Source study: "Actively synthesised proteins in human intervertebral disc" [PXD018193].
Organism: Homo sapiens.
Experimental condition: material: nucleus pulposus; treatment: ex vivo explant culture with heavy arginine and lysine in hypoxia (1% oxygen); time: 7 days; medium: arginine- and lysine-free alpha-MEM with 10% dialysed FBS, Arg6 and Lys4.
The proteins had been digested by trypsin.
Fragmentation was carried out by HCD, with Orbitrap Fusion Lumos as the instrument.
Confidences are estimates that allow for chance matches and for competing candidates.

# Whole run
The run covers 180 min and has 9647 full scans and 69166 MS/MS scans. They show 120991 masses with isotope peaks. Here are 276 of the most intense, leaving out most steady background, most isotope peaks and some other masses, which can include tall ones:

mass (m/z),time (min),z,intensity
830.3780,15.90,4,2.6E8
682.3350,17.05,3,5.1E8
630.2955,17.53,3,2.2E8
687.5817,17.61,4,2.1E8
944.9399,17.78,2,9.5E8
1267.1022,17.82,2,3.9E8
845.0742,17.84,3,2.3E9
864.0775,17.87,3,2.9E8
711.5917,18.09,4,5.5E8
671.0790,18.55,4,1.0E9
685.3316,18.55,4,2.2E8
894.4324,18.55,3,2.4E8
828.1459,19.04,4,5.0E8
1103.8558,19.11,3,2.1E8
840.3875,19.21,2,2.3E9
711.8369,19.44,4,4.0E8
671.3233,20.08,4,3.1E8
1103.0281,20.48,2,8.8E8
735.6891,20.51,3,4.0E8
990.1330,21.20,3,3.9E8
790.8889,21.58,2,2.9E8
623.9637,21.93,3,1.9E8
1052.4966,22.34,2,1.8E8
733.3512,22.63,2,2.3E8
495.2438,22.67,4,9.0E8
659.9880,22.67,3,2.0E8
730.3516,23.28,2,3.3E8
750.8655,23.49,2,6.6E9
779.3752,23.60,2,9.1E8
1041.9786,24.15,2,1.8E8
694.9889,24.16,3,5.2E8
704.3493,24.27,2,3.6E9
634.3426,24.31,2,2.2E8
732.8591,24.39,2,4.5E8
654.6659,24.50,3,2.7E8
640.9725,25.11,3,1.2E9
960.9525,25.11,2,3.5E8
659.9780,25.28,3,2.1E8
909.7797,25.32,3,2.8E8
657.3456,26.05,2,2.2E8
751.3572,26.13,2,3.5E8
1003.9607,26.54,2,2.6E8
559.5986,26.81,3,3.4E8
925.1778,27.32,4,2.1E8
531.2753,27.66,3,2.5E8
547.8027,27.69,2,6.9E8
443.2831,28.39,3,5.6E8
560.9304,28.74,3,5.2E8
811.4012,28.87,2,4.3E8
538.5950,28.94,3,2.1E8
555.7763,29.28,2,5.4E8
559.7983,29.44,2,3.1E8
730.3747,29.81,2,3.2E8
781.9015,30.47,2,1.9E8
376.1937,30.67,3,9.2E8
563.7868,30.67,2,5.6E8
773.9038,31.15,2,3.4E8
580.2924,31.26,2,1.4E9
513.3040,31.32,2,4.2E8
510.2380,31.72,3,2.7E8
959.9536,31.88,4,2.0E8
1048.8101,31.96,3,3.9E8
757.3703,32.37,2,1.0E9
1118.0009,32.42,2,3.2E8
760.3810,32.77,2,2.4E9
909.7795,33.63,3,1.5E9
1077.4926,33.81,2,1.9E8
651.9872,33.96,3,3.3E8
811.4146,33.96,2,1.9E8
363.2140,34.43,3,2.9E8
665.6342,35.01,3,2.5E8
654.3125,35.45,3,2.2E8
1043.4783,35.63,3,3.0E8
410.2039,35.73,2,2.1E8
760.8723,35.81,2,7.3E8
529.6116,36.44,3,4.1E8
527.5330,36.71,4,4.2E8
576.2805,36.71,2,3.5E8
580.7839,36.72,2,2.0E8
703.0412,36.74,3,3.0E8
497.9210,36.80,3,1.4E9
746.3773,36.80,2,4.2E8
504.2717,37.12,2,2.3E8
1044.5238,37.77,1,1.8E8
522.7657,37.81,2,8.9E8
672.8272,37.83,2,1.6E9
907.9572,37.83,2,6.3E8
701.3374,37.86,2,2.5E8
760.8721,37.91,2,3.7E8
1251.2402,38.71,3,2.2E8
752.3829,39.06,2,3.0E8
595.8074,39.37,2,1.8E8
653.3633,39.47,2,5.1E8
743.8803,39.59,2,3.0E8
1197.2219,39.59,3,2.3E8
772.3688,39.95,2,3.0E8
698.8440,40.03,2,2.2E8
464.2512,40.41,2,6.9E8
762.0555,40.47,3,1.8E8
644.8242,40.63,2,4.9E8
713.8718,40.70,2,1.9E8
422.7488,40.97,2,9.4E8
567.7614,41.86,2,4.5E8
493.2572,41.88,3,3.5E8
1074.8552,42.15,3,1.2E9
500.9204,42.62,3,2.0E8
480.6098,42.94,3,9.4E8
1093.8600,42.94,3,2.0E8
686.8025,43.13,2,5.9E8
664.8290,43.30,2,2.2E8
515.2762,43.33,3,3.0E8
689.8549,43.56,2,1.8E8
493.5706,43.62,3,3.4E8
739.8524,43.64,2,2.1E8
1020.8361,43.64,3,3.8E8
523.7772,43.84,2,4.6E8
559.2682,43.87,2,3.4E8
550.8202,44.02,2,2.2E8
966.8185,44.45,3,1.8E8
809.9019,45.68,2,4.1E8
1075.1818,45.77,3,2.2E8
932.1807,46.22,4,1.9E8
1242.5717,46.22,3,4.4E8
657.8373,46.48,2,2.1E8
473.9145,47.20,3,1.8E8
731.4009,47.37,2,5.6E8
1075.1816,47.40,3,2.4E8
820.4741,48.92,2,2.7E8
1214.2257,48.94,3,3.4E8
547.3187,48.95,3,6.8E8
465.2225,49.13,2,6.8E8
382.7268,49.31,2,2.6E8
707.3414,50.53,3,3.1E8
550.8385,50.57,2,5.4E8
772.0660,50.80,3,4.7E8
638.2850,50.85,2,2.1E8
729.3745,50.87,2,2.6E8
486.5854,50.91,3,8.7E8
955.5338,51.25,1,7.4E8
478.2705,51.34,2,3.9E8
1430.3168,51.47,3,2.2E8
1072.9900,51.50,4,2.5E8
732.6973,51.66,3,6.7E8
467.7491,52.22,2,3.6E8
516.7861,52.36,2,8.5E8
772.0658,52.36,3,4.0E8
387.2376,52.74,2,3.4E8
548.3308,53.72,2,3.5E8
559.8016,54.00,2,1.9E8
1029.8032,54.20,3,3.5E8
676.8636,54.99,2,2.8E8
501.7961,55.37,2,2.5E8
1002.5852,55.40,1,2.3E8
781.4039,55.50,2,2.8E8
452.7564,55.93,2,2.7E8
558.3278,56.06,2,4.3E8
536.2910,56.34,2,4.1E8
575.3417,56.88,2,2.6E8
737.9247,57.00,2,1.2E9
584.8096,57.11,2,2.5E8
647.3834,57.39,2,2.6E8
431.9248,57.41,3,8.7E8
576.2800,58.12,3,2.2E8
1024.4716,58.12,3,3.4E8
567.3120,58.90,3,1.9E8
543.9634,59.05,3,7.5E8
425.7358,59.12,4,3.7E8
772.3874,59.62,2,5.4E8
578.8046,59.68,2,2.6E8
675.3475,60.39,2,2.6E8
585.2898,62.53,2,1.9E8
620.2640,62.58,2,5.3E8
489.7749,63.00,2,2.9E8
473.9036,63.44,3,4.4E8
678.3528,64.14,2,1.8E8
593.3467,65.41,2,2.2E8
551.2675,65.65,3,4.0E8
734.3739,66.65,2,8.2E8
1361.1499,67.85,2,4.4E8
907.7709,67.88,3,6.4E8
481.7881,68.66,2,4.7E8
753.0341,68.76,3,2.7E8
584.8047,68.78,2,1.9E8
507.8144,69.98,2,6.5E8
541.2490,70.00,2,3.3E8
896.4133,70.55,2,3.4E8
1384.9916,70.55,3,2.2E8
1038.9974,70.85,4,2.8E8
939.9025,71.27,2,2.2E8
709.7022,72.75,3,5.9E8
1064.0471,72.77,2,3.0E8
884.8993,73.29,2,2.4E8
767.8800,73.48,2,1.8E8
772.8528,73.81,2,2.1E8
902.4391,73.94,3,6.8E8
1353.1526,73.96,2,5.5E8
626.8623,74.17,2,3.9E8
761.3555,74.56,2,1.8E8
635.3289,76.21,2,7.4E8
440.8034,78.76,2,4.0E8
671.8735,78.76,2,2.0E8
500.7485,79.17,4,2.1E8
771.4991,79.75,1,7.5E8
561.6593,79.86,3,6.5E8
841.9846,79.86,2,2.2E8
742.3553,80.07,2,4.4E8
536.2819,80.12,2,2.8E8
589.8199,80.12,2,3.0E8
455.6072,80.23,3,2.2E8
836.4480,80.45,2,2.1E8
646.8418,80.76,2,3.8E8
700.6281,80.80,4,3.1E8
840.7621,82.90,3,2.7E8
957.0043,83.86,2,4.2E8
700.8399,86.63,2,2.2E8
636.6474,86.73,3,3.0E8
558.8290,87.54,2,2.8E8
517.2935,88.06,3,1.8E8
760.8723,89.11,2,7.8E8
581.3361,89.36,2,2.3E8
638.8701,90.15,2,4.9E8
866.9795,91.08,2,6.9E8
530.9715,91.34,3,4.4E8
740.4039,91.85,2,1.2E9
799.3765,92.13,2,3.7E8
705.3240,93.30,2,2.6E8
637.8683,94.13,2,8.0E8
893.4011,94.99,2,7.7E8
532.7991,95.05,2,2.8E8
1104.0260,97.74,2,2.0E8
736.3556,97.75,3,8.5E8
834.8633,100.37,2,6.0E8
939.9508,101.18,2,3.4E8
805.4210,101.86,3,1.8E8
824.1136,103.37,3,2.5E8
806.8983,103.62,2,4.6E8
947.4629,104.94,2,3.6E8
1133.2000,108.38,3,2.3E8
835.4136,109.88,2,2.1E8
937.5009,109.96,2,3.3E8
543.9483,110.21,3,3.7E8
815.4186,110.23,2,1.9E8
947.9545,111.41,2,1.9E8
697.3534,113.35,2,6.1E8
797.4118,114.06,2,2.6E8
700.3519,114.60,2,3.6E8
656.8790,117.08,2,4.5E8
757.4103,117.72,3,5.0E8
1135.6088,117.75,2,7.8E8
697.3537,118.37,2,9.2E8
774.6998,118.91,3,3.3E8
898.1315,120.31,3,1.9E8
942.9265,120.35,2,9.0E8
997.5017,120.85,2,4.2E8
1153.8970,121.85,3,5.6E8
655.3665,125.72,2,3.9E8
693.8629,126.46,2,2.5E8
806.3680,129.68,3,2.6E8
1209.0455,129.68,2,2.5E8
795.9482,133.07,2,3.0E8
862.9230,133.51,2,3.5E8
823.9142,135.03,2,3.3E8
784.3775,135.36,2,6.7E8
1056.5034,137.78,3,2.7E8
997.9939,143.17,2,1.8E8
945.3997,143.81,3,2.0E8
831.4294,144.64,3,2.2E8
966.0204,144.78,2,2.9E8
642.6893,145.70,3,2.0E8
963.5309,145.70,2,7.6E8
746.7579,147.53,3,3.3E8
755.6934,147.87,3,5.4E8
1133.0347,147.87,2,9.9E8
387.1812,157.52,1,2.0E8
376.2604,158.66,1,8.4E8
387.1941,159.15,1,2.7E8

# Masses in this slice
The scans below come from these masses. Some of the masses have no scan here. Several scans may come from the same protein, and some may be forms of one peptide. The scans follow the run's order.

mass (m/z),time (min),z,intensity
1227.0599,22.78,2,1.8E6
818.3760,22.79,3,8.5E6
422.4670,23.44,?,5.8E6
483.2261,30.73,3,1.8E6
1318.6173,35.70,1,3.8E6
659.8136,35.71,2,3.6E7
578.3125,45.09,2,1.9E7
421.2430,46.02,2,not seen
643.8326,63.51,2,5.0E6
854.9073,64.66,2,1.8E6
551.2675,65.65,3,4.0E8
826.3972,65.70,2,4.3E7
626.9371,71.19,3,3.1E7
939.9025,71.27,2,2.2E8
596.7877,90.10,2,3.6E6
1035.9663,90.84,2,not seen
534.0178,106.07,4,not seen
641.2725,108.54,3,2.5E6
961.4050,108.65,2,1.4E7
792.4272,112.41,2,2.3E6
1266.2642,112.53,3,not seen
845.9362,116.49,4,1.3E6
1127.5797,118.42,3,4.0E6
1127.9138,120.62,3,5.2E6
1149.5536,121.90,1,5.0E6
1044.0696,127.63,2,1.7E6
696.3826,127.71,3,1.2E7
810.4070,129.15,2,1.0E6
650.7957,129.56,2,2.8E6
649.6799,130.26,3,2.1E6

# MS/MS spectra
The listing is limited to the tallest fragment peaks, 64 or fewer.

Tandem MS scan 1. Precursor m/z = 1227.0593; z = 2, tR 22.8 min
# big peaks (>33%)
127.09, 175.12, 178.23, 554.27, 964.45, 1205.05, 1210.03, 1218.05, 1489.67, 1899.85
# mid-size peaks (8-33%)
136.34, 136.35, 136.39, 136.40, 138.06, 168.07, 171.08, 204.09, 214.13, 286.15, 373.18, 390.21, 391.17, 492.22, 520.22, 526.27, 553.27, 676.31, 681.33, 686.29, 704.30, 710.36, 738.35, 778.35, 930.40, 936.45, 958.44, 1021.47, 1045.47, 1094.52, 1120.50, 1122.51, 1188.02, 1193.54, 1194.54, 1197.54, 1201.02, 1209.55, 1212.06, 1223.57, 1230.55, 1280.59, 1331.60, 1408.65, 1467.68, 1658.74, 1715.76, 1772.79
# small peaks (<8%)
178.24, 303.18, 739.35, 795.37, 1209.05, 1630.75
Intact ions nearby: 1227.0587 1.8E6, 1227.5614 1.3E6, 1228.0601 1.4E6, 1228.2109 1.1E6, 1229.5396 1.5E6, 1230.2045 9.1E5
Matched peaks:
175.12: y1 +R
303.18: y2 +Q
390.21: y3 +S
553.27: y4 +Y
681.33: y5 +Q
795.37: y6 +N
958.44: y7 +Y
1045.47: y8 +S
1230.55: y10 +GQ
1331.60: y11 +T
1489.67: y13 +GT
1715.76: y15 +PE
1899.85: y17 +PS
1120.50: y21^2
214.13: b1 +[+57.0215]-R
554.27: b5
738.35: b7 +PS
964.45: b9 +PE
1021.47: b10 +G
1122.51: b11 +T
1223.57: b12 +T
1280.59: b13 +G
1408.65: b14 +Q
1658.74: b16 +SY
1772.79: b17 +N
286.15: y2-17
373.18: y3-17
778.35: y6-17
526.27: a5
710.36: a7
936.45: a9
1094.52: a11
1630.75: a16
1218.05: prec-18^2
Peptide matches:
- [+57.0215]-RPGGEPSPEGTTGQSYNQYSQR 90%
From: Fibronectin (FN1, P02751)

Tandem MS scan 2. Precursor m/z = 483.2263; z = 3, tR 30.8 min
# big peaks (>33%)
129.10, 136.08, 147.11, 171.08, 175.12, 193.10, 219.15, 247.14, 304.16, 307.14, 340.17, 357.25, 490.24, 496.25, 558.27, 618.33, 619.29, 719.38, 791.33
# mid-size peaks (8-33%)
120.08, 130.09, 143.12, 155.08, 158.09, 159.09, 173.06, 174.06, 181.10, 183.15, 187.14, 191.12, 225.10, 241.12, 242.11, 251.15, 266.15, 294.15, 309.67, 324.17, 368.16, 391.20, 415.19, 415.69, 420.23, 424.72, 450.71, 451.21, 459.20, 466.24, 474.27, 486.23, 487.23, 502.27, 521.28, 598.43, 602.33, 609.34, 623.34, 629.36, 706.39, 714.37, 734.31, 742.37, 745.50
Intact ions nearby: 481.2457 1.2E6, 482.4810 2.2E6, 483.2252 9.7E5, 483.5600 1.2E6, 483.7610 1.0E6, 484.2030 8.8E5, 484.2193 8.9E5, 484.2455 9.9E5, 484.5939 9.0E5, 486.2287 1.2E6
Matched peaks:
175.12: y1 +R
304.16: y2 +E
490.24: y3 +W
619.29: y4 +E
734.31: y5 +D
791.33: y6 +G
324.17: b3 +VSH
487.23: b4 +Y
558.27: b5 +A
158.09: y1-17
391.20: internal-YAVG
459.20: internal-SHYA
136.08: immonium Y
159.09: immonium W
Peptide matches:
- VSHYAVGDEWER 99%
From: Fibronectin (FN1, P02751)

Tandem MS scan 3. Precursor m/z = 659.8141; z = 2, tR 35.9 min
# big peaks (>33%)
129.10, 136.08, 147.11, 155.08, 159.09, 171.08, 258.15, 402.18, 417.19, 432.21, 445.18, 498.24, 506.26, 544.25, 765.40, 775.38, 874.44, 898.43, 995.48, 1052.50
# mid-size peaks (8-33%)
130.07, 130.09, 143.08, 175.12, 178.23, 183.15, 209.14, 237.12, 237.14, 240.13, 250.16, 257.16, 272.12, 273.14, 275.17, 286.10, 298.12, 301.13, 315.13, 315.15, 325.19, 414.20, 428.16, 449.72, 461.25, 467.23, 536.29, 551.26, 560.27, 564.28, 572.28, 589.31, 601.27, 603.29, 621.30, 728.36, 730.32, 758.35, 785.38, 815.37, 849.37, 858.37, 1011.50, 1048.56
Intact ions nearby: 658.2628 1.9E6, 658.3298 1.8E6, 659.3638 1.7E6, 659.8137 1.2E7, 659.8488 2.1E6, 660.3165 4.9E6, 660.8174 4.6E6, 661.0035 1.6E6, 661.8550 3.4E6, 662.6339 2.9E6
Matched peaks:
147.11: y1 +K
275.17: y2 +Q
461.25: y3 +W
589.31: y4 +Q
775.38: y6 +GE
874.44: y7 +V
1011.50: y8 +H
506.26: y8^2
445.18: b3 +[+43.0058]-TYH
544.25: b4 +V
601.27: b5 +G
730.32: b6 +E
858.37: b7 +Q
129.10: y1-18
130.09: y1-17
257.16: y2-18
258.15: y2-17
572.28: y4-17
758.35: y6-17
417.19: a3
209.14: internal-HV-28
237.14: internal-HV
273.14: internal-YH-28
301.13: internal-YH
315.13: internal-GEQ
315.15: internal-QW
414.20: internal-VGEQ
136.08: immonium Y
159.09: immonium W
Peptide matches:
- [+43.0058]-TYHVGEQWQK 90%
From: Fibronectin (FN1, P02751)

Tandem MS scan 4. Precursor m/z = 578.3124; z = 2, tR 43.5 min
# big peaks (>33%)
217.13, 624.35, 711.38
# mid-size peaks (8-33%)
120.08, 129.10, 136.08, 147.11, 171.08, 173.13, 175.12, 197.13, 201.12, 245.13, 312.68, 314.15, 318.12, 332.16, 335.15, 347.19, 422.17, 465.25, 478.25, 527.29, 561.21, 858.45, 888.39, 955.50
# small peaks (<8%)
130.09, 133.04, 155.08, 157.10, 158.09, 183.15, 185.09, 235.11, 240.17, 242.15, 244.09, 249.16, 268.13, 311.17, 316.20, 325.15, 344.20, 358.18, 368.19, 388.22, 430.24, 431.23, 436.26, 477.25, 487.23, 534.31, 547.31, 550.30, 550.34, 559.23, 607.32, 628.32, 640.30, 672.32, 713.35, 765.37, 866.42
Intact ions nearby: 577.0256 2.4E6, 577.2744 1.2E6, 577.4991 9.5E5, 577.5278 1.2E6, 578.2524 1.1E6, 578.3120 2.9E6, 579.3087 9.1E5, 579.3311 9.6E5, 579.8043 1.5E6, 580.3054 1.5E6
Matched peaks:
175.12: y1 +R
430.24: y4 +SPA
527.29: y5 +P
624.35: y6 +P
312.68: y6^2
711.38: y7 +S
858.45: y8 +F
955.50: y9 +P
478.25: y9^2
201.12: b2 +LS
158.09: y1-17
607.32: y6-17
347.19: y7-18^2
173.13: a2
157.10: internal-SP-28
185.09: internal-SP
217.13: internal-PF-28
235.11: internal-FS
245.13: internal-PF
314.15: internal-SPF-18
332.16: internal-SPF
120.08: immonium F
Peptide matches:
- LSPFSPPSPAR 99%
From: Proteoglycan 4 (PRG4, Q92954)

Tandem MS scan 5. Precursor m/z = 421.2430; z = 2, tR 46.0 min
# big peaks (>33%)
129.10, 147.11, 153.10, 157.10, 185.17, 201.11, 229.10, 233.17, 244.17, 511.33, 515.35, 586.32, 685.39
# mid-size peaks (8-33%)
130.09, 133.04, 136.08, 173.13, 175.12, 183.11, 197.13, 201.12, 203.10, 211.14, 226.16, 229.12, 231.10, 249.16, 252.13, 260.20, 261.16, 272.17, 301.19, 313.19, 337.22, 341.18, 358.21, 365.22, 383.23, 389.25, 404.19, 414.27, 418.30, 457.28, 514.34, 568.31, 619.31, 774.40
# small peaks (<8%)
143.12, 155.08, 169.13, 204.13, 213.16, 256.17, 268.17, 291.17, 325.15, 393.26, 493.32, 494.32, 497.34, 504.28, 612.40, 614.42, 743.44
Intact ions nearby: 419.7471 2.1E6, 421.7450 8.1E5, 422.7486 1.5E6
Matched peaks:
147.11: y1 +K
244.17: y2 +P
358.21: y3 +N
457.28: y4 +V
586.32: y5 +E
685.39: y6 +V
157.10: b1 +[+43.0058]-L
256.17: b2 +V
130.09: y1-17
226.16: y2-18
341.18: y3-17
568.31: y5-18
129.10: a1
Peptide matches:
- [+43.0058]-LVEVNPK 90%
From: Proteoglycan 4 (PRG4, Q92954) (or a close relative)

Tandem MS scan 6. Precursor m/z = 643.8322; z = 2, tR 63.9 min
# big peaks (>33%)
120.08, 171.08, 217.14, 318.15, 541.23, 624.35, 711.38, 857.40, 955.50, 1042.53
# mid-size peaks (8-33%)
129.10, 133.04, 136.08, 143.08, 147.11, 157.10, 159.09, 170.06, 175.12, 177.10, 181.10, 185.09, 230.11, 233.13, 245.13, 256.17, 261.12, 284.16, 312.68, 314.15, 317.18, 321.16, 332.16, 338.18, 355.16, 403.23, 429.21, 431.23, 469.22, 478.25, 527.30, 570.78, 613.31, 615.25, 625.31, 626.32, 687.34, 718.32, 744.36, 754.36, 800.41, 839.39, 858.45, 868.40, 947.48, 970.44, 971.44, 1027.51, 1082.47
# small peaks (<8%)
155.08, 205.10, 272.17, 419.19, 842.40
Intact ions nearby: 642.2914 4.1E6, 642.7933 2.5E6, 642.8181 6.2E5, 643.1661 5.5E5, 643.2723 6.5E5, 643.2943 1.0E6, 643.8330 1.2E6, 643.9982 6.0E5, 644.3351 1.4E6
Relative to scan 4, the neutral mass is about 131.04 Da heavier. The peaks in common include scan 4's y1, y5, y6, y6^2, y7, y8, y9 and y9^2. Moved by the same mass: that scan's b2 to 332.16 (b3 here).
Matched peaks:
175.12: y1 +R
527.30: y5
624.35: y6 +P
312.68: y6^2
711.38: y7 +S
858.45: y8 +F
955.50: y9 +P
478.25: y9^2
1042.53: y10 +S
245.13: b2 +ML
332.16: b3 +S
314.15: b3-18
217.14: a2
419.19: internal-SPFS
120.08: immonium F
Peptide matches:
- MLSPFSPPSPAR 99%
From: Proteoglycan 4 (PRG4, Q92954)

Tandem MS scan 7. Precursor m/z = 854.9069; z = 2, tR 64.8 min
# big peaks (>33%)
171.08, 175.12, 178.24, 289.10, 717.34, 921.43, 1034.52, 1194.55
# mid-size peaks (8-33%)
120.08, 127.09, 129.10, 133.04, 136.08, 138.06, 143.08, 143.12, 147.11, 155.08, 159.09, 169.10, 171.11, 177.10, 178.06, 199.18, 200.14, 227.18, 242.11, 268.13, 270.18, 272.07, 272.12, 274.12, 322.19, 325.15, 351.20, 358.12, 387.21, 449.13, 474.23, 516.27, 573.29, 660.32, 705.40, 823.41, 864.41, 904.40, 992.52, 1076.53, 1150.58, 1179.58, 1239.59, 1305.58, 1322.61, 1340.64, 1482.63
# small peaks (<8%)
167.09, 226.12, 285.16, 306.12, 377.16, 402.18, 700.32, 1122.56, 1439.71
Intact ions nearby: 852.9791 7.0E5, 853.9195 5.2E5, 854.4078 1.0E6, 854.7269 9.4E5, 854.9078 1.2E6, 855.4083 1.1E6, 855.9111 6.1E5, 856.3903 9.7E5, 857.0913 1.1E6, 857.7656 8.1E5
Matched peaks:
175.12: y1 +R
322.19: y2 +F
516.27: y3 +H[+57.0215]
573.29: y4 +G
660.32: y5 +S
717.34: y6 +G
864.41: y7 +F
921.43: y8 +G
1034.52: y9 +L
1194.55: y10 +C[+57.0215]
1322.61: y11 +Q
1482.63: y12 +C[+57.0215]
227.18: b2 +LL
387.21: b3 +C[+57.0215]
700.32: y6-17
904.40: y8-17
1305.58: y11-17
199.18: a2
143.12: internal-LG-28
171.11: internal-LG
274.12: internal-LC[+57.0215]
289.10: internal-C[+57.0215]Q
402.18: internal-LC[+57.0215]Q
449.13: internal-C[+57.0215]QC[+57.0215]
120.08: immonium F
133.04: immonium C(cam)
Peptide matches:
- LLC[+57.0215]QC[+57.0215]LGFGSGH[+57.0215]FR 90%
From: Fibronectin (FN1, P02751)

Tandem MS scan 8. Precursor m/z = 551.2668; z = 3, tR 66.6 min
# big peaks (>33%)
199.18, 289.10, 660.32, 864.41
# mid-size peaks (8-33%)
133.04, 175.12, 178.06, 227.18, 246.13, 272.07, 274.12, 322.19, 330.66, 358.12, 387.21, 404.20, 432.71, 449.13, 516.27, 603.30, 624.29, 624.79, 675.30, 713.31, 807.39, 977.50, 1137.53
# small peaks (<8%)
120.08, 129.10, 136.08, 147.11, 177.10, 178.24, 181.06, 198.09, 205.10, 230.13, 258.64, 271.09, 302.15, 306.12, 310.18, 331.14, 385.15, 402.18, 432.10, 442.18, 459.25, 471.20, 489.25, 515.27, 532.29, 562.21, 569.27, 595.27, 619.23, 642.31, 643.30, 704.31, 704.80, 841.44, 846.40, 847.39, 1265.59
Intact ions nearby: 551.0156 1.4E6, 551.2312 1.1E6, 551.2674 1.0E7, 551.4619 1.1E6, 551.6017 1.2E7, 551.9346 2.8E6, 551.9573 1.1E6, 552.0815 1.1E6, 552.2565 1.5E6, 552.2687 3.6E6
Compared with scan 7, this peptide measures about 57.02 Da lighter. Shared peaks include scan 7's b2, b3, y1 and y2. Shifted by that mass: that scan's y3 to 459.25, y4 to 516.27, y5 to 603.30, y6 to 660.32, y7 to 807.39.
Matched peaks:
175.12: y1 +R
322.19: y2 +F
459.25: y3 +H
230.13: y3^2
516.27: y4 +G
258.64: y4^2
603.30: y5 +S
302.15: y5^2
660.32: y6 +G
330.66: y6^2
807.39: y7 +F
404.20: y7^2
864.41: y8 +G
432.71: y8^2
977.50: y9 +L
489.25: y9^2
1137.53: y10 +C[+57.0215]
569.27: y10^2
1265.59: y11 +Q
713.31: y12^2 +C[+57.0215]
227.18: b2 +LL
387.21: b3 +C[+57.0215]
515.27: b4 +Q
675.30: b5 +C[+57.0215]
642.31: y6-18
643.30: y6-17
846.40: y8-18
847.39: y8-17
624.29: y11-18^2
624.79: y11-17^2
704.31: y12-18^2
704.80: y12-17^2
199.18: a2
177.10: internal-GF-28
205.10: internal-GF
246.13: internal-LC[+57.0215]-28
274.12: internal-LC[+57.0215]
289.10: internal-C[+57.0215]Q
331.14: internal-C[+57.0215]LG
402.18: internal-LC[+57.0215]Q
449.13: internal-C[+57.0215]QC[+57.0215]
562.21: internal-LC[+57.0215]QC[+57.0215]
120.08: immonium F
133.04: immonium C(cam)
Peptide matches:
- LLC[+57.0215]QC[+57.0215]LGFGSGHFR 99%
From: Fibronectin (FN1, P02751)

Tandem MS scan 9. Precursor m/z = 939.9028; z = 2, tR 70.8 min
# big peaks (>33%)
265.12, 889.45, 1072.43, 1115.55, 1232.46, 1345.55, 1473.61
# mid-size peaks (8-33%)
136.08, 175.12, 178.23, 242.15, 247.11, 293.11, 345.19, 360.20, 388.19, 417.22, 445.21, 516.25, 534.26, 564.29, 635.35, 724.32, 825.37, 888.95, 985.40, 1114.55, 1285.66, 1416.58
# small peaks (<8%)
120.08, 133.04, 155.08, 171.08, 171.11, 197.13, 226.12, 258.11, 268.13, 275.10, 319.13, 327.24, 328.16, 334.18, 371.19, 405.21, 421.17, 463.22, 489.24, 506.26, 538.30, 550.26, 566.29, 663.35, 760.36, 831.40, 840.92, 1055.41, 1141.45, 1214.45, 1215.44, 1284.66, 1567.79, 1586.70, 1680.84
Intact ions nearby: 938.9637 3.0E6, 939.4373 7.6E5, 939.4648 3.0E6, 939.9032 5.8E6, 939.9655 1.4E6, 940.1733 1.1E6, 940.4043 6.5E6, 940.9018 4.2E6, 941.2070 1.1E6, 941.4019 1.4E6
Matched peaks:
175.12: y1 +R
417.22: y4 +GGQ
564.29: y5 +F
724.32: y6 +C[+57.0215]
825.37: y7 +T
985.40: y8 +C[+57.0215]
1072.43: y9 +S
1232.46: y10 +C[+57.0215]
1345.55: y11 +I
1416.58: y12 +A
1473.61: y13 +G
1586.70: y14 +L
293.11: b2 +EY
463.22: b4 +LG
534.26: b5 +A
1055.41: y9-17
1214.45: y10-18
1215.44: y10-17
275.10: b2-18
388.19: b3-18
445.21: b4-18
516.25: b5-18
265.12: a2
506.26: a5
171.11: internal-LG
242.15: internal-LGA
334.18: internal-YLG
405.21: internal-YLGA
120.08: immonium F
133.04: immonium C(cam)
136.08: immonium Y
Peptide matches:
- EYLGAIC[+57.0215]SC[+57.0215]TC[+57.0215]FGGQR 99%
From: Fibronectin (FN1, P02751)

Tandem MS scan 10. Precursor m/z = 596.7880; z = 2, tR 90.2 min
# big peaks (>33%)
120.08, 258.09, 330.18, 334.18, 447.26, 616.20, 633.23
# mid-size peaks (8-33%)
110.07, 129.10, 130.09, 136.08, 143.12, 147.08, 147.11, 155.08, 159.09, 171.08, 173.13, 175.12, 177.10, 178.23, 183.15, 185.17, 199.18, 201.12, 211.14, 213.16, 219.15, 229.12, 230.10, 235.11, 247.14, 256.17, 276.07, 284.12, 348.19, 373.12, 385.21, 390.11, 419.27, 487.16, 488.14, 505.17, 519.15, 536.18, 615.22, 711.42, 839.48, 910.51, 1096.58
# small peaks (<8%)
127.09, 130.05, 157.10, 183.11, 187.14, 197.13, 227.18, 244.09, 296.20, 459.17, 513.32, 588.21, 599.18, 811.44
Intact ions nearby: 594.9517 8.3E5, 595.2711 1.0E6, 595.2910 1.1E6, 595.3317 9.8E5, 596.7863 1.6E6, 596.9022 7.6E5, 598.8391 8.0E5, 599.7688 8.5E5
Matched peaks:
147.08: y1 +Q
536.18: y4 +C[+57.0215]N[+0.9840]N
633.23: y5 +P
201.12: b2 +IS
348.19: b3 +F
447.26: b4 +V
130.05: y1-17
244.09: y2-17
519.15: y4-17
616.20: y5-17
183.11: b2-18
330.18: b3-18
173.13: a2
419.27: a4
334.18: internal-SFV
373.12: internal-PC[+57.0215]N[+0.9840]
390.11: internal-C[+57.0215]N[+0.9840]N
487.16: internal-PC[+57.0215]N[+0.9840]N
120.08: immonium F
Peptide matches:
- ISFVIPC[+57.0215]N[+0.9840]NQ 55%
- ISFVIPC[+57.0215]NN[+0.9840]Q 40%
From: Scrapie-responsive protein 1 (SCRG1, O75711)

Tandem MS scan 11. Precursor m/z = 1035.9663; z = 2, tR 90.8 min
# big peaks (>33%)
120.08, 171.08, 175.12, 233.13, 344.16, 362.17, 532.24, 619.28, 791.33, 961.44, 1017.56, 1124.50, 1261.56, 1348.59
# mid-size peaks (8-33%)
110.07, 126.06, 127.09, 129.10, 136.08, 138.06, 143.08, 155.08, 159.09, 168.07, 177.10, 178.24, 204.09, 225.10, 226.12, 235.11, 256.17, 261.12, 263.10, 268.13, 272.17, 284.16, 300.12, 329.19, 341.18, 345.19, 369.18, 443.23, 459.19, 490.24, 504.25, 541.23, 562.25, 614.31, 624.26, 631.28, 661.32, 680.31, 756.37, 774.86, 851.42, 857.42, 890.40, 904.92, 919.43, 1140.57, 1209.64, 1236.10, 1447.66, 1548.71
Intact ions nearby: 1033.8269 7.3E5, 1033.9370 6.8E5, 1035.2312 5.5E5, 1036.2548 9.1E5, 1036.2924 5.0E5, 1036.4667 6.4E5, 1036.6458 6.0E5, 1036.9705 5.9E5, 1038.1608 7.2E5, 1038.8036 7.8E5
Compared with scan 2, this peptide measures about 623.26 Da heavier. Shared peaks include scan 2's y1, y3, y4 and y6.
Matched peaks:
175.12: y1 +R
490.24: y3 +WE
619.28: y4 +E
791.33: y6 +GD
890.40: y7 +V
961.44: y8 +A
1124.50: y9 +Y
1261.56: y10 +H
631.28: y10^2
1348.59: y11 +S
1447.66: y12 +V
1548.71: y13 +T
774.86: y13^2
904.92: y15^2 +PY
263.10: b2 +FD
624.26: b5 +PYT
235.11: a2
225.10: internal-SH
233.13: internal-PY-28
261.12: internal-PY
344.16: internal-PYT-18
362.17: internal-PYT
110.07: immonium H
120.08: immonium F
136.08: immonium Y
159.09: immonium W
Peptide matches:
- FDPYTVSHYAVGDEWER 99%
From: Fibronectin (FN1, P02751)

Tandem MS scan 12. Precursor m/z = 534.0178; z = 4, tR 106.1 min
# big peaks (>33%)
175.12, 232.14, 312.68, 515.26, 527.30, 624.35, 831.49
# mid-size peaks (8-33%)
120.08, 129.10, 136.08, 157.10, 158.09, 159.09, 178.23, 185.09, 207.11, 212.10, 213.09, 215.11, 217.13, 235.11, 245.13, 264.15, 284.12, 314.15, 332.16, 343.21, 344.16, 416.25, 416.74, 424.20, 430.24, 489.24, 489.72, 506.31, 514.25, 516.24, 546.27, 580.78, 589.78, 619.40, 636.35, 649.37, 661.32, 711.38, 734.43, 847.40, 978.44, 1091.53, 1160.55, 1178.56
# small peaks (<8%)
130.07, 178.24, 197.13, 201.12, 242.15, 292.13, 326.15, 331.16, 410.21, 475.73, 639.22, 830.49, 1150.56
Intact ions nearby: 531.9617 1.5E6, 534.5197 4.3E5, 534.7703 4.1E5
Compared with scan 6, this peptide measures about 846.39 Da heavier. The peaks in common include that scan's y1, y5, y6, y6^2 and y7. Moved by the same mass: that scan's b2 to 1091.53 (b8 here), b3 to 1178.56 (b9 here).
Matched peaks:
175.12: y1 +R
343.21: y3 +PA
430.24: y4 +S
527.30: y5 +P
264.15: y5^2
624.35: y6 +P
312.68: y6^2
711.38: y7 +S
514.25: b4
661.32: b5 +F
331.16: b5^2
847.40: b6 +W
424.20: b6^2
978.44: b7 +M
489.72: b7^2
1091.53: b8 +L
546.27: b8^2
1178.56: b9 +S
589.78: b9^2
158.09: y1-17
207.11: y4-17^2
1160.55: b9-18
580.78: b9-18^2
1150.56: a9
157.10: internal-SP-28
185.09: internal-SP
201.12: internal-LS
217.13: internal-PF-28
235.11: internal-FS
245.13: internal-PF
314.15: internal-SPF-18
332.16: internal-SPF
120.08: immonium F
136.08: immonium Y
159.09: immonium W
Peptide matches:
- RGHYFWMLSPFSPPSPAR 99%
From: Proteoglycan 4 (PRG4, Q92954)

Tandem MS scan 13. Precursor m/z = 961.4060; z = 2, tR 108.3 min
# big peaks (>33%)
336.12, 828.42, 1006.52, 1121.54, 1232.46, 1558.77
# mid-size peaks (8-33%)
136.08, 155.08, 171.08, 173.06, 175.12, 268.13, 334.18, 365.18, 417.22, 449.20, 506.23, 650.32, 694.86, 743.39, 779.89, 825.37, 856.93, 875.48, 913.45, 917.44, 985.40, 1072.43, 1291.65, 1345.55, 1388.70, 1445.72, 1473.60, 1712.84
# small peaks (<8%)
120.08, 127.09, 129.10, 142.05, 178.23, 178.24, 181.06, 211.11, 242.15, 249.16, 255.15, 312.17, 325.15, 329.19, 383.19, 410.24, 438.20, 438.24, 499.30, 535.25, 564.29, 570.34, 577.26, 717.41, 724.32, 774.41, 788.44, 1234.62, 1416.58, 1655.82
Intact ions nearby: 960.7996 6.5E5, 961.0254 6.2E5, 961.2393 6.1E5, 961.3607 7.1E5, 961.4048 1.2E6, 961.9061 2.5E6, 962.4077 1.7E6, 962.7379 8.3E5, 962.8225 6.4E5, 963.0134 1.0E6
Compared with scan 9, the neutral mass is about 43.01 Da heavier. Recurring here: scan 9's y6, y7, y8, y9, y10, y11, y12 and y13. Moved by the same mass: scan 9's b2 to 336.12, b4 to 506.23, b5 to 577.26.
Matched peaks:
175.12: y1 +R
417.22: y4 +GGQ
564.29: y5 +F
724.32: y6 +C[+57.0215]
825.37: y7 +T
985.40: y8 +C[+57.0215]
1072.43: y9 +S
1232.46: y10 +C[+57.0215]
1345.55: y11 +I
1416.58: y12 +A
1473.60: y13 +G
173.06: b1 +[+43.0058]-E
336.12: b2 +Y
449.20: b3 +L
506.23: b4 +G
577.26: b5 +A
242.15: internal-LGA
334.18: internal-YLG
120.08: immonium F
136.08: immonium Y
Peptide matches:
- [+43.0058]-EYLGAIC[+57.0215]SC[+57.0215]TC[+57.0215]FGGQR 90%
From: Fibronectin (FN1, P02751)

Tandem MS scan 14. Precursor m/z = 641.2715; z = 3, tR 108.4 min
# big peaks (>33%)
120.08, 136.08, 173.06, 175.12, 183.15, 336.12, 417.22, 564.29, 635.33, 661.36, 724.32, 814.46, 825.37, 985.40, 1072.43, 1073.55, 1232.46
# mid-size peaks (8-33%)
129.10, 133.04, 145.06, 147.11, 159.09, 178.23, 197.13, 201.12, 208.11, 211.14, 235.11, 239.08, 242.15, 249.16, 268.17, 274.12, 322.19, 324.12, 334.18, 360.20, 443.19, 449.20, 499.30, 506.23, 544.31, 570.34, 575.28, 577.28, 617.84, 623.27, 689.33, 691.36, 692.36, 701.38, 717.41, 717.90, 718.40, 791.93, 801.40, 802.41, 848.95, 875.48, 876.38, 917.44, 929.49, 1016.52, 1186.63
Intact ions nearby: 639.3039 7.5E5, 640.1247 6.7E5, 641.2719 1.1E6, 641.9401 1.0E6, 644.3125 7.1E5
The same neutral mass as scan 13, in a different charge state and at about the same time. The peaks in common include scan 13's y1, y4, y5, y6, y7, y8, y9 and y10.
Matched peaks:
175.12: y1 +R
360.20: y3 +GQ
417.22: y4 +G
564.29: y5 +F
724.32: y6 +C[+57.0215]
825.37: y7 +T
985.40: y8 +C[+57.0215]
1072.43: y9 +S
1232.46: y10 +C[+57.0215]
173.06: b1 +[+43.0058]-E
336.12: b2 +Y
449.20: b3 +L
506.23: b4 +G
145.06: a1
242.15: internal-LGA
274.12: internal-IC[+57.0215]
334.18: internal-YLG
120.08: immonium F
133.04: immonium C(cam)
136.08: immonium Y
Peptide matches:
- [+43.0058]-EYLGAIC[+57.0215]SC[+57.0215]TC[+57.0215]FGGQR 90%
From: Fibronectin (FN1, P02751)

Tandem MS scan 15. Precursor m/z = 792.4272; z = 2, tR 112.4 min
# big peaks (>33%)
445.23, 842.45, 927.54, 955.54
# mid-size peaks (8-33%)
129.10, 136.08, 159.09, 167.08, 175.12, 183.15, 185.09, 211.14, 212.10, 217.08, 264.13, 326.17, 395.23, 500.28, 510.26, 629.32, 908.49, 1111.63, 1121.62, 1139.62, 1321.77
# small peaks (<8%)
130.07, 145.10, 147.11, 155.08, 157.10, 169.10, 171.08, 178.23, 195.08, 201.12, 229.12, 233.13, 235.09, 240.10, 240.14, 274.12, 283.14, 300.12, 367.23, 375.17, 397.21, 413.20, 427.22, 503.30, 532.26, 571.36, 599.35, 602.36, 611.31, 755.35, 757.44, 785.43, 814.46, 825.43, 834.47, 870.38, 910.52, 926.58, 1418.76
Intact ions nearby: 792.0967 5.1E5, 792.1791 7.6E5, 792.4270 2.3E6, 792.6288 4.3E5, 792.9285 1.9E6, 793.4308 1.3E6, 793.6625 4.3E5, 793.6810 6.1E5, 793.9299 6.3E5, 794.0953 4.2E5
Matched peaks:
235.09: y2 +DT
445.23: y4 +PI
532.26: y5 +S
629.32: y6 +P
500.28: b4
599.35: b5 +V
785.43: b6 +W
842.45: b7 +G
955.54: b8 +I
1139.62: b10 +PS
217.08: y2-18
427.22: y4-18
611.31: y6-18
825.43: b7-17
1121.62: b10-18
571.36: a5
757.44: a6
814.46: a7
927.54: a8
1111.63: a10
326.17: internal-PID
395.23: internal-IPSP
413.20: internal-SPID
510.26: internal-PSPID
159.09: immonium W
Peptide matches:
- RITEVWGIPSPIDT 99%
From: Proteoglycan 4 (PRG4, Q92954)

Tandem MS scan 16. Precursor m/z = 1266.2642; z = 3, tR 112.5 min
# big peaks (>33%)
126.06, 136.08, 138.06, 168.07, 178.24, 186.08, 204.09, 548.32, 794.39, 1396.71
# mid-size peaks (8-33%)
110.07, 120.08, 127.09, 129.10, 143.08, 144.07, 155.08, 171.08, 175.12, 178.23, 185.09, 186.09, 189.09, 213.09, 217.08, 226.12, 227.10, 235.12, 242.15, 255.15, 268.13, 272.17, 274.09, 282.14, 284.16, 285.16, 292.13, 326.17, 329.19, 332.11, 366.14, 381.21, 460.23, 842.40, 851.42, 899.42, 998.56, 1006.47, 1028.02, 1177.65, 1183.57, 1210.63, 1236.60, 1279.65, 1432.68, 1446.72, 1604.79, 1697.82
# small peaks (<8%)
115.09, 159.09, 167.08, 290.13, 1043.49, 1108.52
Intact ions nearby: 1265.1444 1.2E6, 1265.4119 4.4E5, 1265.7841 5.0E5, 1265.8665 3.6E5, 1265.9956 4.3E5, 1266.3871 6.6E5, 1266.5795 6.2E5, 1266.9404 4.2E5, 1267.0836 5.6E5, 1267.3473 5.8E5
Matched peaks:
175.12: y1 +R
272.17: y2 +P
548.32: y4 +YL
794.39: y6 +MD
1006.47: y8 +PD
1432.68: y12
1446.72: y24^2
217.08: b2 +SE
332.11: b3 +D
255.15: y2-17
189.09: a2
186.09: internal-AGG
326.17: internal-PEV
110.07: immonium H
120.08: immonium F
136.08: immonium Y
Peptide matches:
- SEDAGGAEGETPHMLLRPHVFMPEVTPDMDYLPR with an M+2 precursor 90%
From: Proteoglycan 4 (PRG4, Q92954)

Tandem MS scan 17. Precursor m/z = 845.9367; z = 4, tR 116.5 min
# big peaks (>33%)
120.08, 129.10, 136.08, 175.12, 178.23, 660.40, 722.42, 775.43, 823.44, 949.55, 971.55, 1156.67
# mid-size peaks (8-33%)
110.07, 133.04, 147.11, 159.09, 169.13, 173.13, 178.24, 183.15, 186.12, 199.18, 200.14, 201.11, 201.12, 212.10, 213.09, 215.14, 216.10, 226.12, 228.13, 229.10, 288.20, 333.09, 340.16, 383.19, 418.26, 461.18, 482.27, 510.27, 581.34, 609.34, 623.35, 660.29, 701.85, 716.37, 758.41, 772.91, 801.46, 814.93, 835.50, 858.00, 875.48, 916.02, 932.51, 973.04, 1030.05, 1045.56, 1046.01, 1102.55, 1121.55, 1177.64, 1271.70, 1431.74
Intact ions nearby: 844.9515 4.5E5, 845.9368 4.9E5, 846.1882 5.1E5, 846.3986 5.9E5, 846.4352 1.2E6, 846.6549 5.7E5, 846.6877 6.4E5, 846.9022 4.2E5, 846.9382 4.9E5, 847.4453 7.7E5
Matched peaks:
175.12: y1 +R
288.20: y2 +L
660.40: y6
775.43: y7 +D
971.55: y9 +PV
1156.67: y11 +GK
1271.70: y12 +N[+0.9840]
716.37: y13^2 +C[+57.0215]
772.91: y14^2 +I
1046.01: y19^2
1102.55: y20^2 +L
609.34: b6
722.42: b7 +I
835.50: b8 +I
949.55: b9 +N
1177.64: b11 +PM
186.12: y3-18^2
169.13: a2
581.34: a6
173.13: internal-LS-28
200.14: internal-IN-28
201.11: internal-PM-28
201.12: internal-LS
212.10: internal-PN
215.14: internal-LT
216.10: internal-TN
228.13: internal-IN
229.10: internal-PM
333.09: internal-C[+57.0215]N[+0.9840]G
340.16: internal-PNQ
461.18: internal-C[+57.0215]N[+0.9840]GK
510.27: internal-PNQGI
623.35: internal-PNQGII
133.04: immonium C(cam)
Peptide matches:
- VPNQGIIINPMLSDETNIC[+57.0215]N[+0.9840]GKPVDGLTTLR 98%
From: Proteoglycan 4 (PRG4, Q92954)

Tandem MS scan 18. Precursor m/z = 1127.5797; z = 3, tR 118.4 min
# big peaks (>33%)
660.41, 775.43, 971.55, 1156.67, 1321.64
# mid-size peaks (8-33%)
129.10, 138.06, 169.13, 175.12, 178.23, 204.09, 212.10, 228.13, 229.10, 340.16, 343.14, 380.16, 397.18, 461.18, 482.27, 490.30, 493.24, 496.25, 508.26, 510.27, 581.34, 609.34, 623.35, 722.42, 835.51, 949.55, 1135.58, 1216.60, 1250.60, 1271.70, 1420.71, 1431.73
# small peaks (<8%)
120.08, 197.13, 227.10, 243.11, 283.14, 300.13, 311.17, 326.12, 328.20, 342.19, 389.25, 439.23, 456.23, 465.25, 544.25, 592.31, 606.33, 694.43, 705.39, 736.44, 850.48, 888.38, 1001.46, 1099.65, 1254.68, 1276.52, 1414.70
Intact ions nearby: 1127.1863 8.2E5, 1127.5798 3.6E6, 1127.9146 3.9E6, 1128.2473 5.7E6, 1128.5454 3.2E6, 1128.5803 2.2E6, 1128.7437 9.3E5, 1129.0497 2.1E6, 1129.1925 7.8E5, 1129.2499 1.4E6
The same neutral mass as scan 17, at another charge, but 2 min later. The peaks in common include scan 17's b8, b9, y1, y6, y7, y9, y11 and y12.
Matched peaks:
175.12: y1 +R
389.25: y3 +TL
490.30: y4 +T
660.41: y6 +GL
775.43: y7 +D
971.55: y9 +PV
1099.65: y10 +K
1156.67: y11 +G
1271.70: y12 +N[+0.9840]
1431.73: y13 +C[+57.0215]
1216.60: y22^2
197.13: b2 +VP
311.17: b3 +N
439.23: b4 +Q
496.25: b5 +G
609.34: b6 +I
722.42: b7 +I
835.51: b8 +I
949.55: b9 +N
1254.68: y12-17
1414.70: y13-17
1321.64: y24-17^2
592.31: b6-17
705.39: b7-17
169.13: a2
581.34: a6
694.43: a7
212.10: internal-PN
228.13: internal-IN
229.10: internal-PM
243.11: internal-NQ
300.13: internal-NQG
340.16: internal-PNQ
342.19: internal-PML
343.14: internal-NPM
397.18: internal-PNQG
456.23: internal-INPM
461.18: internal-C[+57.0215]N[+0.9840]GK
510.27: internal-PNQGI
544.25: internal-PMLSD
623.35: internal-PNQGII
Peptide matches:
- VPNQGIIINPMLSDETNIC[+57.0215]N[+0.9840]GKPVDGLTTLR 99%
From: Proteoglycan 4 (PRG4, Q92954)

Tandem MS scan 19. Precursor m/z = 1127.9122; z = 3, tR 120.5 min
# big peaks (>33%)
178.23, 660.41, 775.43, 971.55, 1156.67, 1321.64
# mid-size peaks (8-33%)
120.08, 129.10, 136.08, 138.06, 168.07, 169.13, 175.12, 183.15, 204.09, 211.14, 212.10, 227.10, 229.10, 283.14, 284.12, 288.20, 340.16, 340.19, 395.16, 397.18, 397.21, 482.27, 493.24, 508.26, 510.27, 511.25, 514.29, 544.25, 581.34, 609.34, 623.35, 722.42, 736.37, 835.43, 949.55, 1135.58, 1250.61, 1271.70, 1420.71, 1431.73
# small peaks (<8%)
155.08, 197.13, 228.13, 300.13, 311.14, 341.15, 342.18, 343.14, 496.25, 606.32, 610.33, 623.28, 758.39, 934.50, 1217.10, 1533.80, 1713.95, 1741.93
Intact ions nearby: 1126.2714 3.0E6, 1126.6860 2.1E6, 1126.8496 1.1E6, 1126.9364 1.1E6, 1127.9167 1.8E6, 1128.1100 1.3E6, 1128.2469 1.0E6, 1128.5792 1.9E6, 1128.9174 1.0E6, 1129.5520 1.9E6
Matched peaks:
175.12: y1 +R
288.20: y2 +L
660.41: y6
775.43: y7 +D
971.55: y9 +PV
1156.67: y11 +GK
1271.70: y12 +N[+0.9840]
1431.73: y13 +C[+57.0215]
197.13: b2 +VP
496.25: b5 +NQG
609.34: b6 +I
722.42: b7 +I
949.55: b9 +IN
1321.64: y24-17^2
169.13: a2
581.34: a6
212.10: internal-PN
228.13: internal-IN
229.10: internal-PM
300.13: internal-NQG
340.16: internal-PNQ
342.18: internal-PML
343.14: internal-NPM
397.18: internal-PNQG
510.27: internal-PNQGI
544.25: internal-PMLSD
623.35: internal-PNQGII
Peptide matches:
- VPNQGIIINPMLSDETNIC[+57.0215]N[+0.9840]GKPVDGLTTLR with an M+1 precursor 65%
- VPNQGIIINPMLSDETN[+0.9840]IC[+57.0215]N[+0.9840]GKPVDGLTTLR 20%
From: Proteoglycan 4 (PRG4, Q92954)

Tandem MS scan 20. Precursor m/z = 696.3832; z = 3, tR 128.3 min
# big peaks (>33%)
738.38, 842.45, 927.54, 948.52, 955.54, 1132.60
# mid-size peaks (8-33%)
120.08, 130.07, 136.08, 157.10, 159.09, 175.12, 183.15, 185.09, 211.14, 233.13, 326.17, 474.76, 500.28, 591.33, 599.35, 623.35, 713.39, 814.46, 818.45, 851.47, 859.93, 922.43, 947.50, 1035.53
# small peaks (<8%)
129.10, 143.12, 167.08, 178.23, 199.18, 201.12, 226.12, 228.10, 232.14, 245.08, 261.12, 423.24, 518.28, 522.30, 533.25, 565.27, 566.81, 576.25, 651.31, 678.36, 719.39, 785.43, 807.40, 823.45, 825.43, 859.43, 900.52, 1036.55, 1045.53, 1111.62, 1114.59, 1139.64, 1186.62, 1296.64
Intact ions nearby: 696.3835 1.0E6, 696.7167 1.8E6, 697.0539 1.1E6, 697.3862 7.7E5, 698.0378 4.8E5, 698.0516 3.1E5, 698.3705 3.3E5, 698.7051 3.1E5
Compared with scan 15, the neutral mass is about 503.29 Da heavier. Shared peaks include scan 15's b4, b5, b6, b7 and b8. Shifted by that mass: scan 15's y2 to 738.38 (y6 here), y4 to 948.52 (y8 here), y6 to 1132.60 (y10 here).
Matched peaks:
175.12: y1 +R
423.24: y3 +FT
522.30: y4 +V
623.35: y5 +T
738.38: y6 +D
851.47: y7 +I
948.52: y8 +P
474.76: y8^2
518.28: y9^2 +S
1132.60: y10 +P
566.81: y10^2
500.28: b4
599.35: b5 +V
785.43: b6 +W
842.45: b7 +G
955.54: b8 +I
1114.59: y10-18
825.43: b7-17
814.46: a7
927.54: a8
157.10: internal-PS-28
167.08: internal-PS-18
183.15: internal-IP-28
185.09: internal-PS
201.12: internal-TV
211.14: internal-IP
326.17: internal-PID
120.08: immonium F
159.09: immonium W
Peptide matches:
- RITEVWGIPSPIDTVFTR 99%
From: Proteoglycan 4 (PRG4, Q92954)

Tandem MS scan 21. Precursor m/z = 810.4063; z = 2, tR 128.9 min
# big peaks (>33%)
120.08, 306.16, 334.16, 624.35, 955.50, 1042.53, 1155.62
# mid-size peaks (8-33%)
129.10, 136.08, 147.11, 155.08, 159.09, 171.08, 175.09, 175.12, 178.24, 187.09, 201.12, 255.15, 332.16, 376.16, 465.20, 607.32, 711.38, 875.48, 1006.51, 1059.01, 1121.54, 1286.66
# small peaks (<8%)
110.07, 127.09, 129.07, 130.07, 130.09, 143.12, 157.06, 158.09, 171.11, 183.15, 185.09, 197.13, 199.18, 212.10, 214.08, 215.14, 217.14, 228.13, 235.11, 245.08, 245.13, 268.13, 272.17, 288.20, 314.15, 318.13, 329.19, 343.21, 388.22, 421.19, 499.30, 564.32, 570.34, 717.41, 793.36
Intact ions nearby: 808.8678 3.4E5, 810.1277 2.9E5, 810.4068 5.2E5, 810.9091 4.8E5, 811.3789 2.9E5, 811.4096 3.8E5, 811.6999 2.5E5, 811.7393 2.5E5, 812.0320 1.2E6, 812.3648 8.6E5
Compared with scan 6, the neutral mass is about 333.15 Da heavier. The peaks in common include scan 6's y1, y6, y7, y9 and y10.
Matched peaks:
175.12: y1 +R
343.21: y3 +PA
624.35: y6 +PPS
711.38: y7 +S
955.50: y9 +PF
1042.53: y10 +S
1155.62: y11 +L
1286.66: y12 +M
334.16: b2 +FW
465.20: b3 +M
158.09: y1-17
607.32: y6-17
306.16: a2
185.09: internal-SP
201.12: internal-LS
217.14: internal-ML-28
235.11: internal-FS
245.13: internal-ML
314.15: internal-MLS-18
318.13: internal-WM
332.16: internal-MLS
120.08: immonium F
159.09: immonium W
Peptide matches:
- FWMLSPFSPPSPAR 98%
From: Proteoglycan 4 (PRG4, Q92954)

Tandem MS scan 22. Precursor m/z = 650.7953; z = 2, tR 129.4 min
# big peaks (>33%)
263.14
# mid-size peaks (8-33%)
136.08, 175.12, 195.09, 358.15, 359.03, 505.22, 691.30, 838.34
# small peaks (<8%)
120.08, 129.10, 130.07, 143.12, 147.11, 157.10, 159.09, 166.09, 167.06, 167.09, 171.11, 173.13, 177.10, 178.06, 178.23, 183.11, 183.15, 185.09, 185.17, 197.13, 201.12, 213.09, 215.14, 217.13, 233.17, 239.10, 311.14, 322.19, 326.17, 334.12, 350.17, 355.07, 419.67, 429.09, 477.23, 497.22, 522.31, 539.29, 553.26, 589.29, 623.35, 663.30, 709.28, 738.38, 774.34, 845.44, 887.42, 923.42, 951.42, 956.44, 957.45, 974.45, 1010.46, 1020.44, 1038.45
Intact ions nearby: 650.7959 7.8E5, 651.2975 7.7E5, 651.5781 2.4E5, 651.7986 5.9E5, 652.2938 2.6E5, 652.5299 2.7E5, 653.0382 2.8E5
Matched peaks:
166.09: y1 +F
263.14: y2 +P
350.17: y3 +S
195.09: b2 +GH
358.15: b3 +Y
505.22: b4 +F
691.30: b5 +W
838.34: b6 +M[+15.9949]
419.67: b6^2
951.42: b7 +L
1038.45: b8 +S
774.34: b6-64
887.42: b7-64
974.45: b8-64
1020.44: b8-18
167.09: a2
477.23: a4
663.30: a5
923.42: a7
1010.46: a8
157.10: internal-SP-28
173.13: internal-LS-28
183.11: internal-LS-18
185.09: internal-SP
201.12: internal-LS
311.14: internal-YF
334.12: internal-WM[+15.9949]
497.22: internal-YFW
120.08: immonium F
136.08: immonium Y
159.09: immonium W
Peptide matches:
- GHYFWM[+15.9949]LSPF 98%
From: Proteoglycan 4 (PRG4, Q92954)

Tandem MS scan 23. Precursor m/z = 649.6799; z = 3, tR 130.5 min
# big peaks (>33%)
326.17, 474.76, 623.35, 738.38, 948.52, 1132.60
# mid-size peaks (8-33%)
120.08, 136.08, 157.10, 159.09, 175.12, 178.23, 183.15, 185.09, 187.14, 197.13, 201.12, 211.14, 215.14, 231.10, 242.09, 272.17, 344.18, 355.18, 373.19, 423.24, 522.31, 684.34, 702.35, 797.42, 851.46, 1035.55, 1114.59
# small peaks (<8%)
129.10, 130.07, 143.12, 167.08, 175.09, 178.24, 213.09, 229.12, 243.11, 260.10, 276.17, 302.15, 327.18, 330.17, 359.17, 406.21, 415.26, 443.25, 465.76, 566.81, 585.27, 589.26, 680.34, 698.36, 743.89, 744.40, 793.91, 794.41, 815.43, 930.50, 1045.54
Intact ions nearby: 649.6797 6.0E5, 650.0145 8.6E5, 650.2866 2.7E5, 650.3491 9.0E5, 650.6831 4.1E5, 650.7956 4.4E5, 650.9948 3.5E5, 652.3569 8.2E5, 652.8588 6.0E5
Against scan 20, the neutral mass is about 140.11 Da lighter. Recurring here: that scan's y4, y5, y6, y7, y8, y8^2, y10 and y10^2. Moved by the same mass: scan 20's b7 to 702.35 (b6 here), b8 to 815.43 (b7 here).
Matched peaks:
175.12: y1 +R
276.17: y2 +T
423.24: y3 +F
522.31: y4 +V
623.35: y5 +T
738.38: y6 +D
851.46: y7 +I
948.52: y8 +P
474.76: y8^2
1035.55: y9 +S
1132.60: y10 +P
566.81: y10^2
215.14: b2 +IT
344.18: b3 +E
443.25: b4 +V
702.35: b6 +W[+15.9949]G
815.43: b7 +I
406.21: y3-17
930.50: y8-18
465.76: y8-18^2
1114.59: y10-18
743.89: y13-18^2
197.13: b2-18
326.17: b3-18
684.34: b6-18
797.42: b7-18
187.14: a2
415.26: a4
157.10: internal-PS-28
167.08: internal-PS-18
183.15: internal-IP-28
185.09: internal-PS
201.12: internal-TV
211.14: internal-IP
213.09: internal-TE-18
229.12: internal-EV
231.10: internal-TE
260.10: internal-W[+15.9949]G
302.15: internal-VW[+15.9949]
330.17: internal-TEV
359.17: internal-VW[+15.9949]G
373.19: internal-W[+15.9949]GI
120.08: immonium F
159.09: immonium W
744.40: y13-18^2 M+1
Peptide matches:
- ITEVW[+15.9949]GIPSPIDTVFTR 75%
From: Proteoglycan 4 (PRG4, Q92954), if the peptide is right

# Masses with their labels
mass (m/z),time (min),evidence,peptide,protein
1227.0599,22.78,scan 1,[+57.0215]-RPGGEPSPEGTTGQSYNQYSQR,FN1
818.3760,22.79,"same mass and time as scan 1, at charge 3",[+57.0215]-RPGGEPSPEGTTGQSYNQYSQR,FN1
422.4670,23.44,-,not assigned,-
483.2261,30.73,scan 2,VSHYAVGDEWER,FN1
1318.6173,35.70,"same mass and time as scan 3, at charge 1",[+43.0058]-TYHVGEQWQK,FN1
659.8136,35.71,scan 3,[+43.0058]-TYHVGEQWQK,FN1
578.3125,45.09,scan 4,LSPFSPPSPAR,PRG4
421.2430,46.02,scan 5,[+43.0058]-LVEVNPK,PRG4 (or a close relative)
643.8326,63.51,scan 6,MLSPFSPPSPAR,PRG4
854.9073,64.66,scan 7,LLC[+57.0215]QC[+57.0215]LGFGSGH[+57.0215]FR,FN1
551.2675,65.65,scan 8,LLC[+57.0215]QC[+57.0215]LGFGSGHFR,FN1
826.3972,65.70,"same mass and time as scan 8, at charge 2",LLC[+57.0215]QC[+57.0215]LGFGSGHFR,FN1
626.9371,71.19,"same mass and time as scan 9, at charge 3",EYLGAIC[+57.0215]SC[+57.0215]TC[+57.0215]FGGQR,FN1
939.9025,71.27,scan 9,EYLGAIC[+57.0215]SC[+57.0215]TC[+57.0215]FGGQR,FN1
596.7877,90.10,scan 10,ISFVIPC[+57.0215]N[+0.9840]NQ (site uncertain),SCRG1
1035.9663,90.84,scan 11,FDPYTVSHYAVGDEWER,FN1
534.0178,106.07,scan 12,RGHYFWMLSPFSPPSPAR,PRG4
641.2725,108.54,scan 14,[+43.0058]-EYLGAIC[+57.0215]SC[+57.0215]TC[+57.0215]FGGQR,FN1
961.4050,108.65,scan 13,[+43.0058]-EYLGAIC[+57.0215]SC[+57.0215]TC[+57.0215]FGGQR,FN1
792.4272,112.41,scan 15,RITEVWGIPSPIDT,PRG4
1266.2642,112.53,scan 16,SEDAGGAEGETPHMLLRPHVFMPEVTPDMDYLPR with an M+2 precursor,PRG4
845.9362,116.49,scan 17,VPNQGIIINPMLSDETNIC[+57.0215]N[+0.9840]GKPVDGLTTLR,PRG4
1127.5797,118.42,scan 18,VPNQGIIINPMLSDETNIC[+57.0215]N[+0.9840]GKPVDGLTTLR,PRG4
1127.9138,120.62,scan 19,VPNQGIIINPMLSDETNIC[+57.0215]N[+0.9840]GKPVDGLTTLR with an M+1 precursor (uncertain),PRG4
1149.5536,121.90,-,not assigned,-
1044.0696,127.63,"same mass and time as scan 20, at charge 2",RITEVWGIPSPIDTVFTR,PRG4
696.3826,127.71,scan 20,RITEVWGIPSPIDTVFTR,PRG4
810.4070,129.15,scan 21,FWMLSPFSPPSPAR,PRG4
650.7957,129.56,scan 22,GHYFWM[+15.9949]LSPF,PRG4
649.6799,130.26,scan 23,ITEVW[+15.9949]GIPSPIDTVFTR (uncertain),"PRG4, if the peptide is right"

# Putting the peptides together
- Scans 1, 2, 3, 7, 8, 9, 11, 13 and 14: 6 peptides of Fibronectin (FN1, P02751). These scans cover residues 2298-2314, 2322-2335, 2392-2417 and 2426-2447 of its 2477 residues.
- Scans 4, 5, 6, 12, 15, 16, 17, 18, 19, 20, 21 and 22: 10 peptides of Proteoglycan 4 (PRG4, Q92954). These scans cover residues 1087-1158 and 1166-1201 of its 1404 residues. 1 of the peptides could also come from a close relative. Scan 23 may belong here too.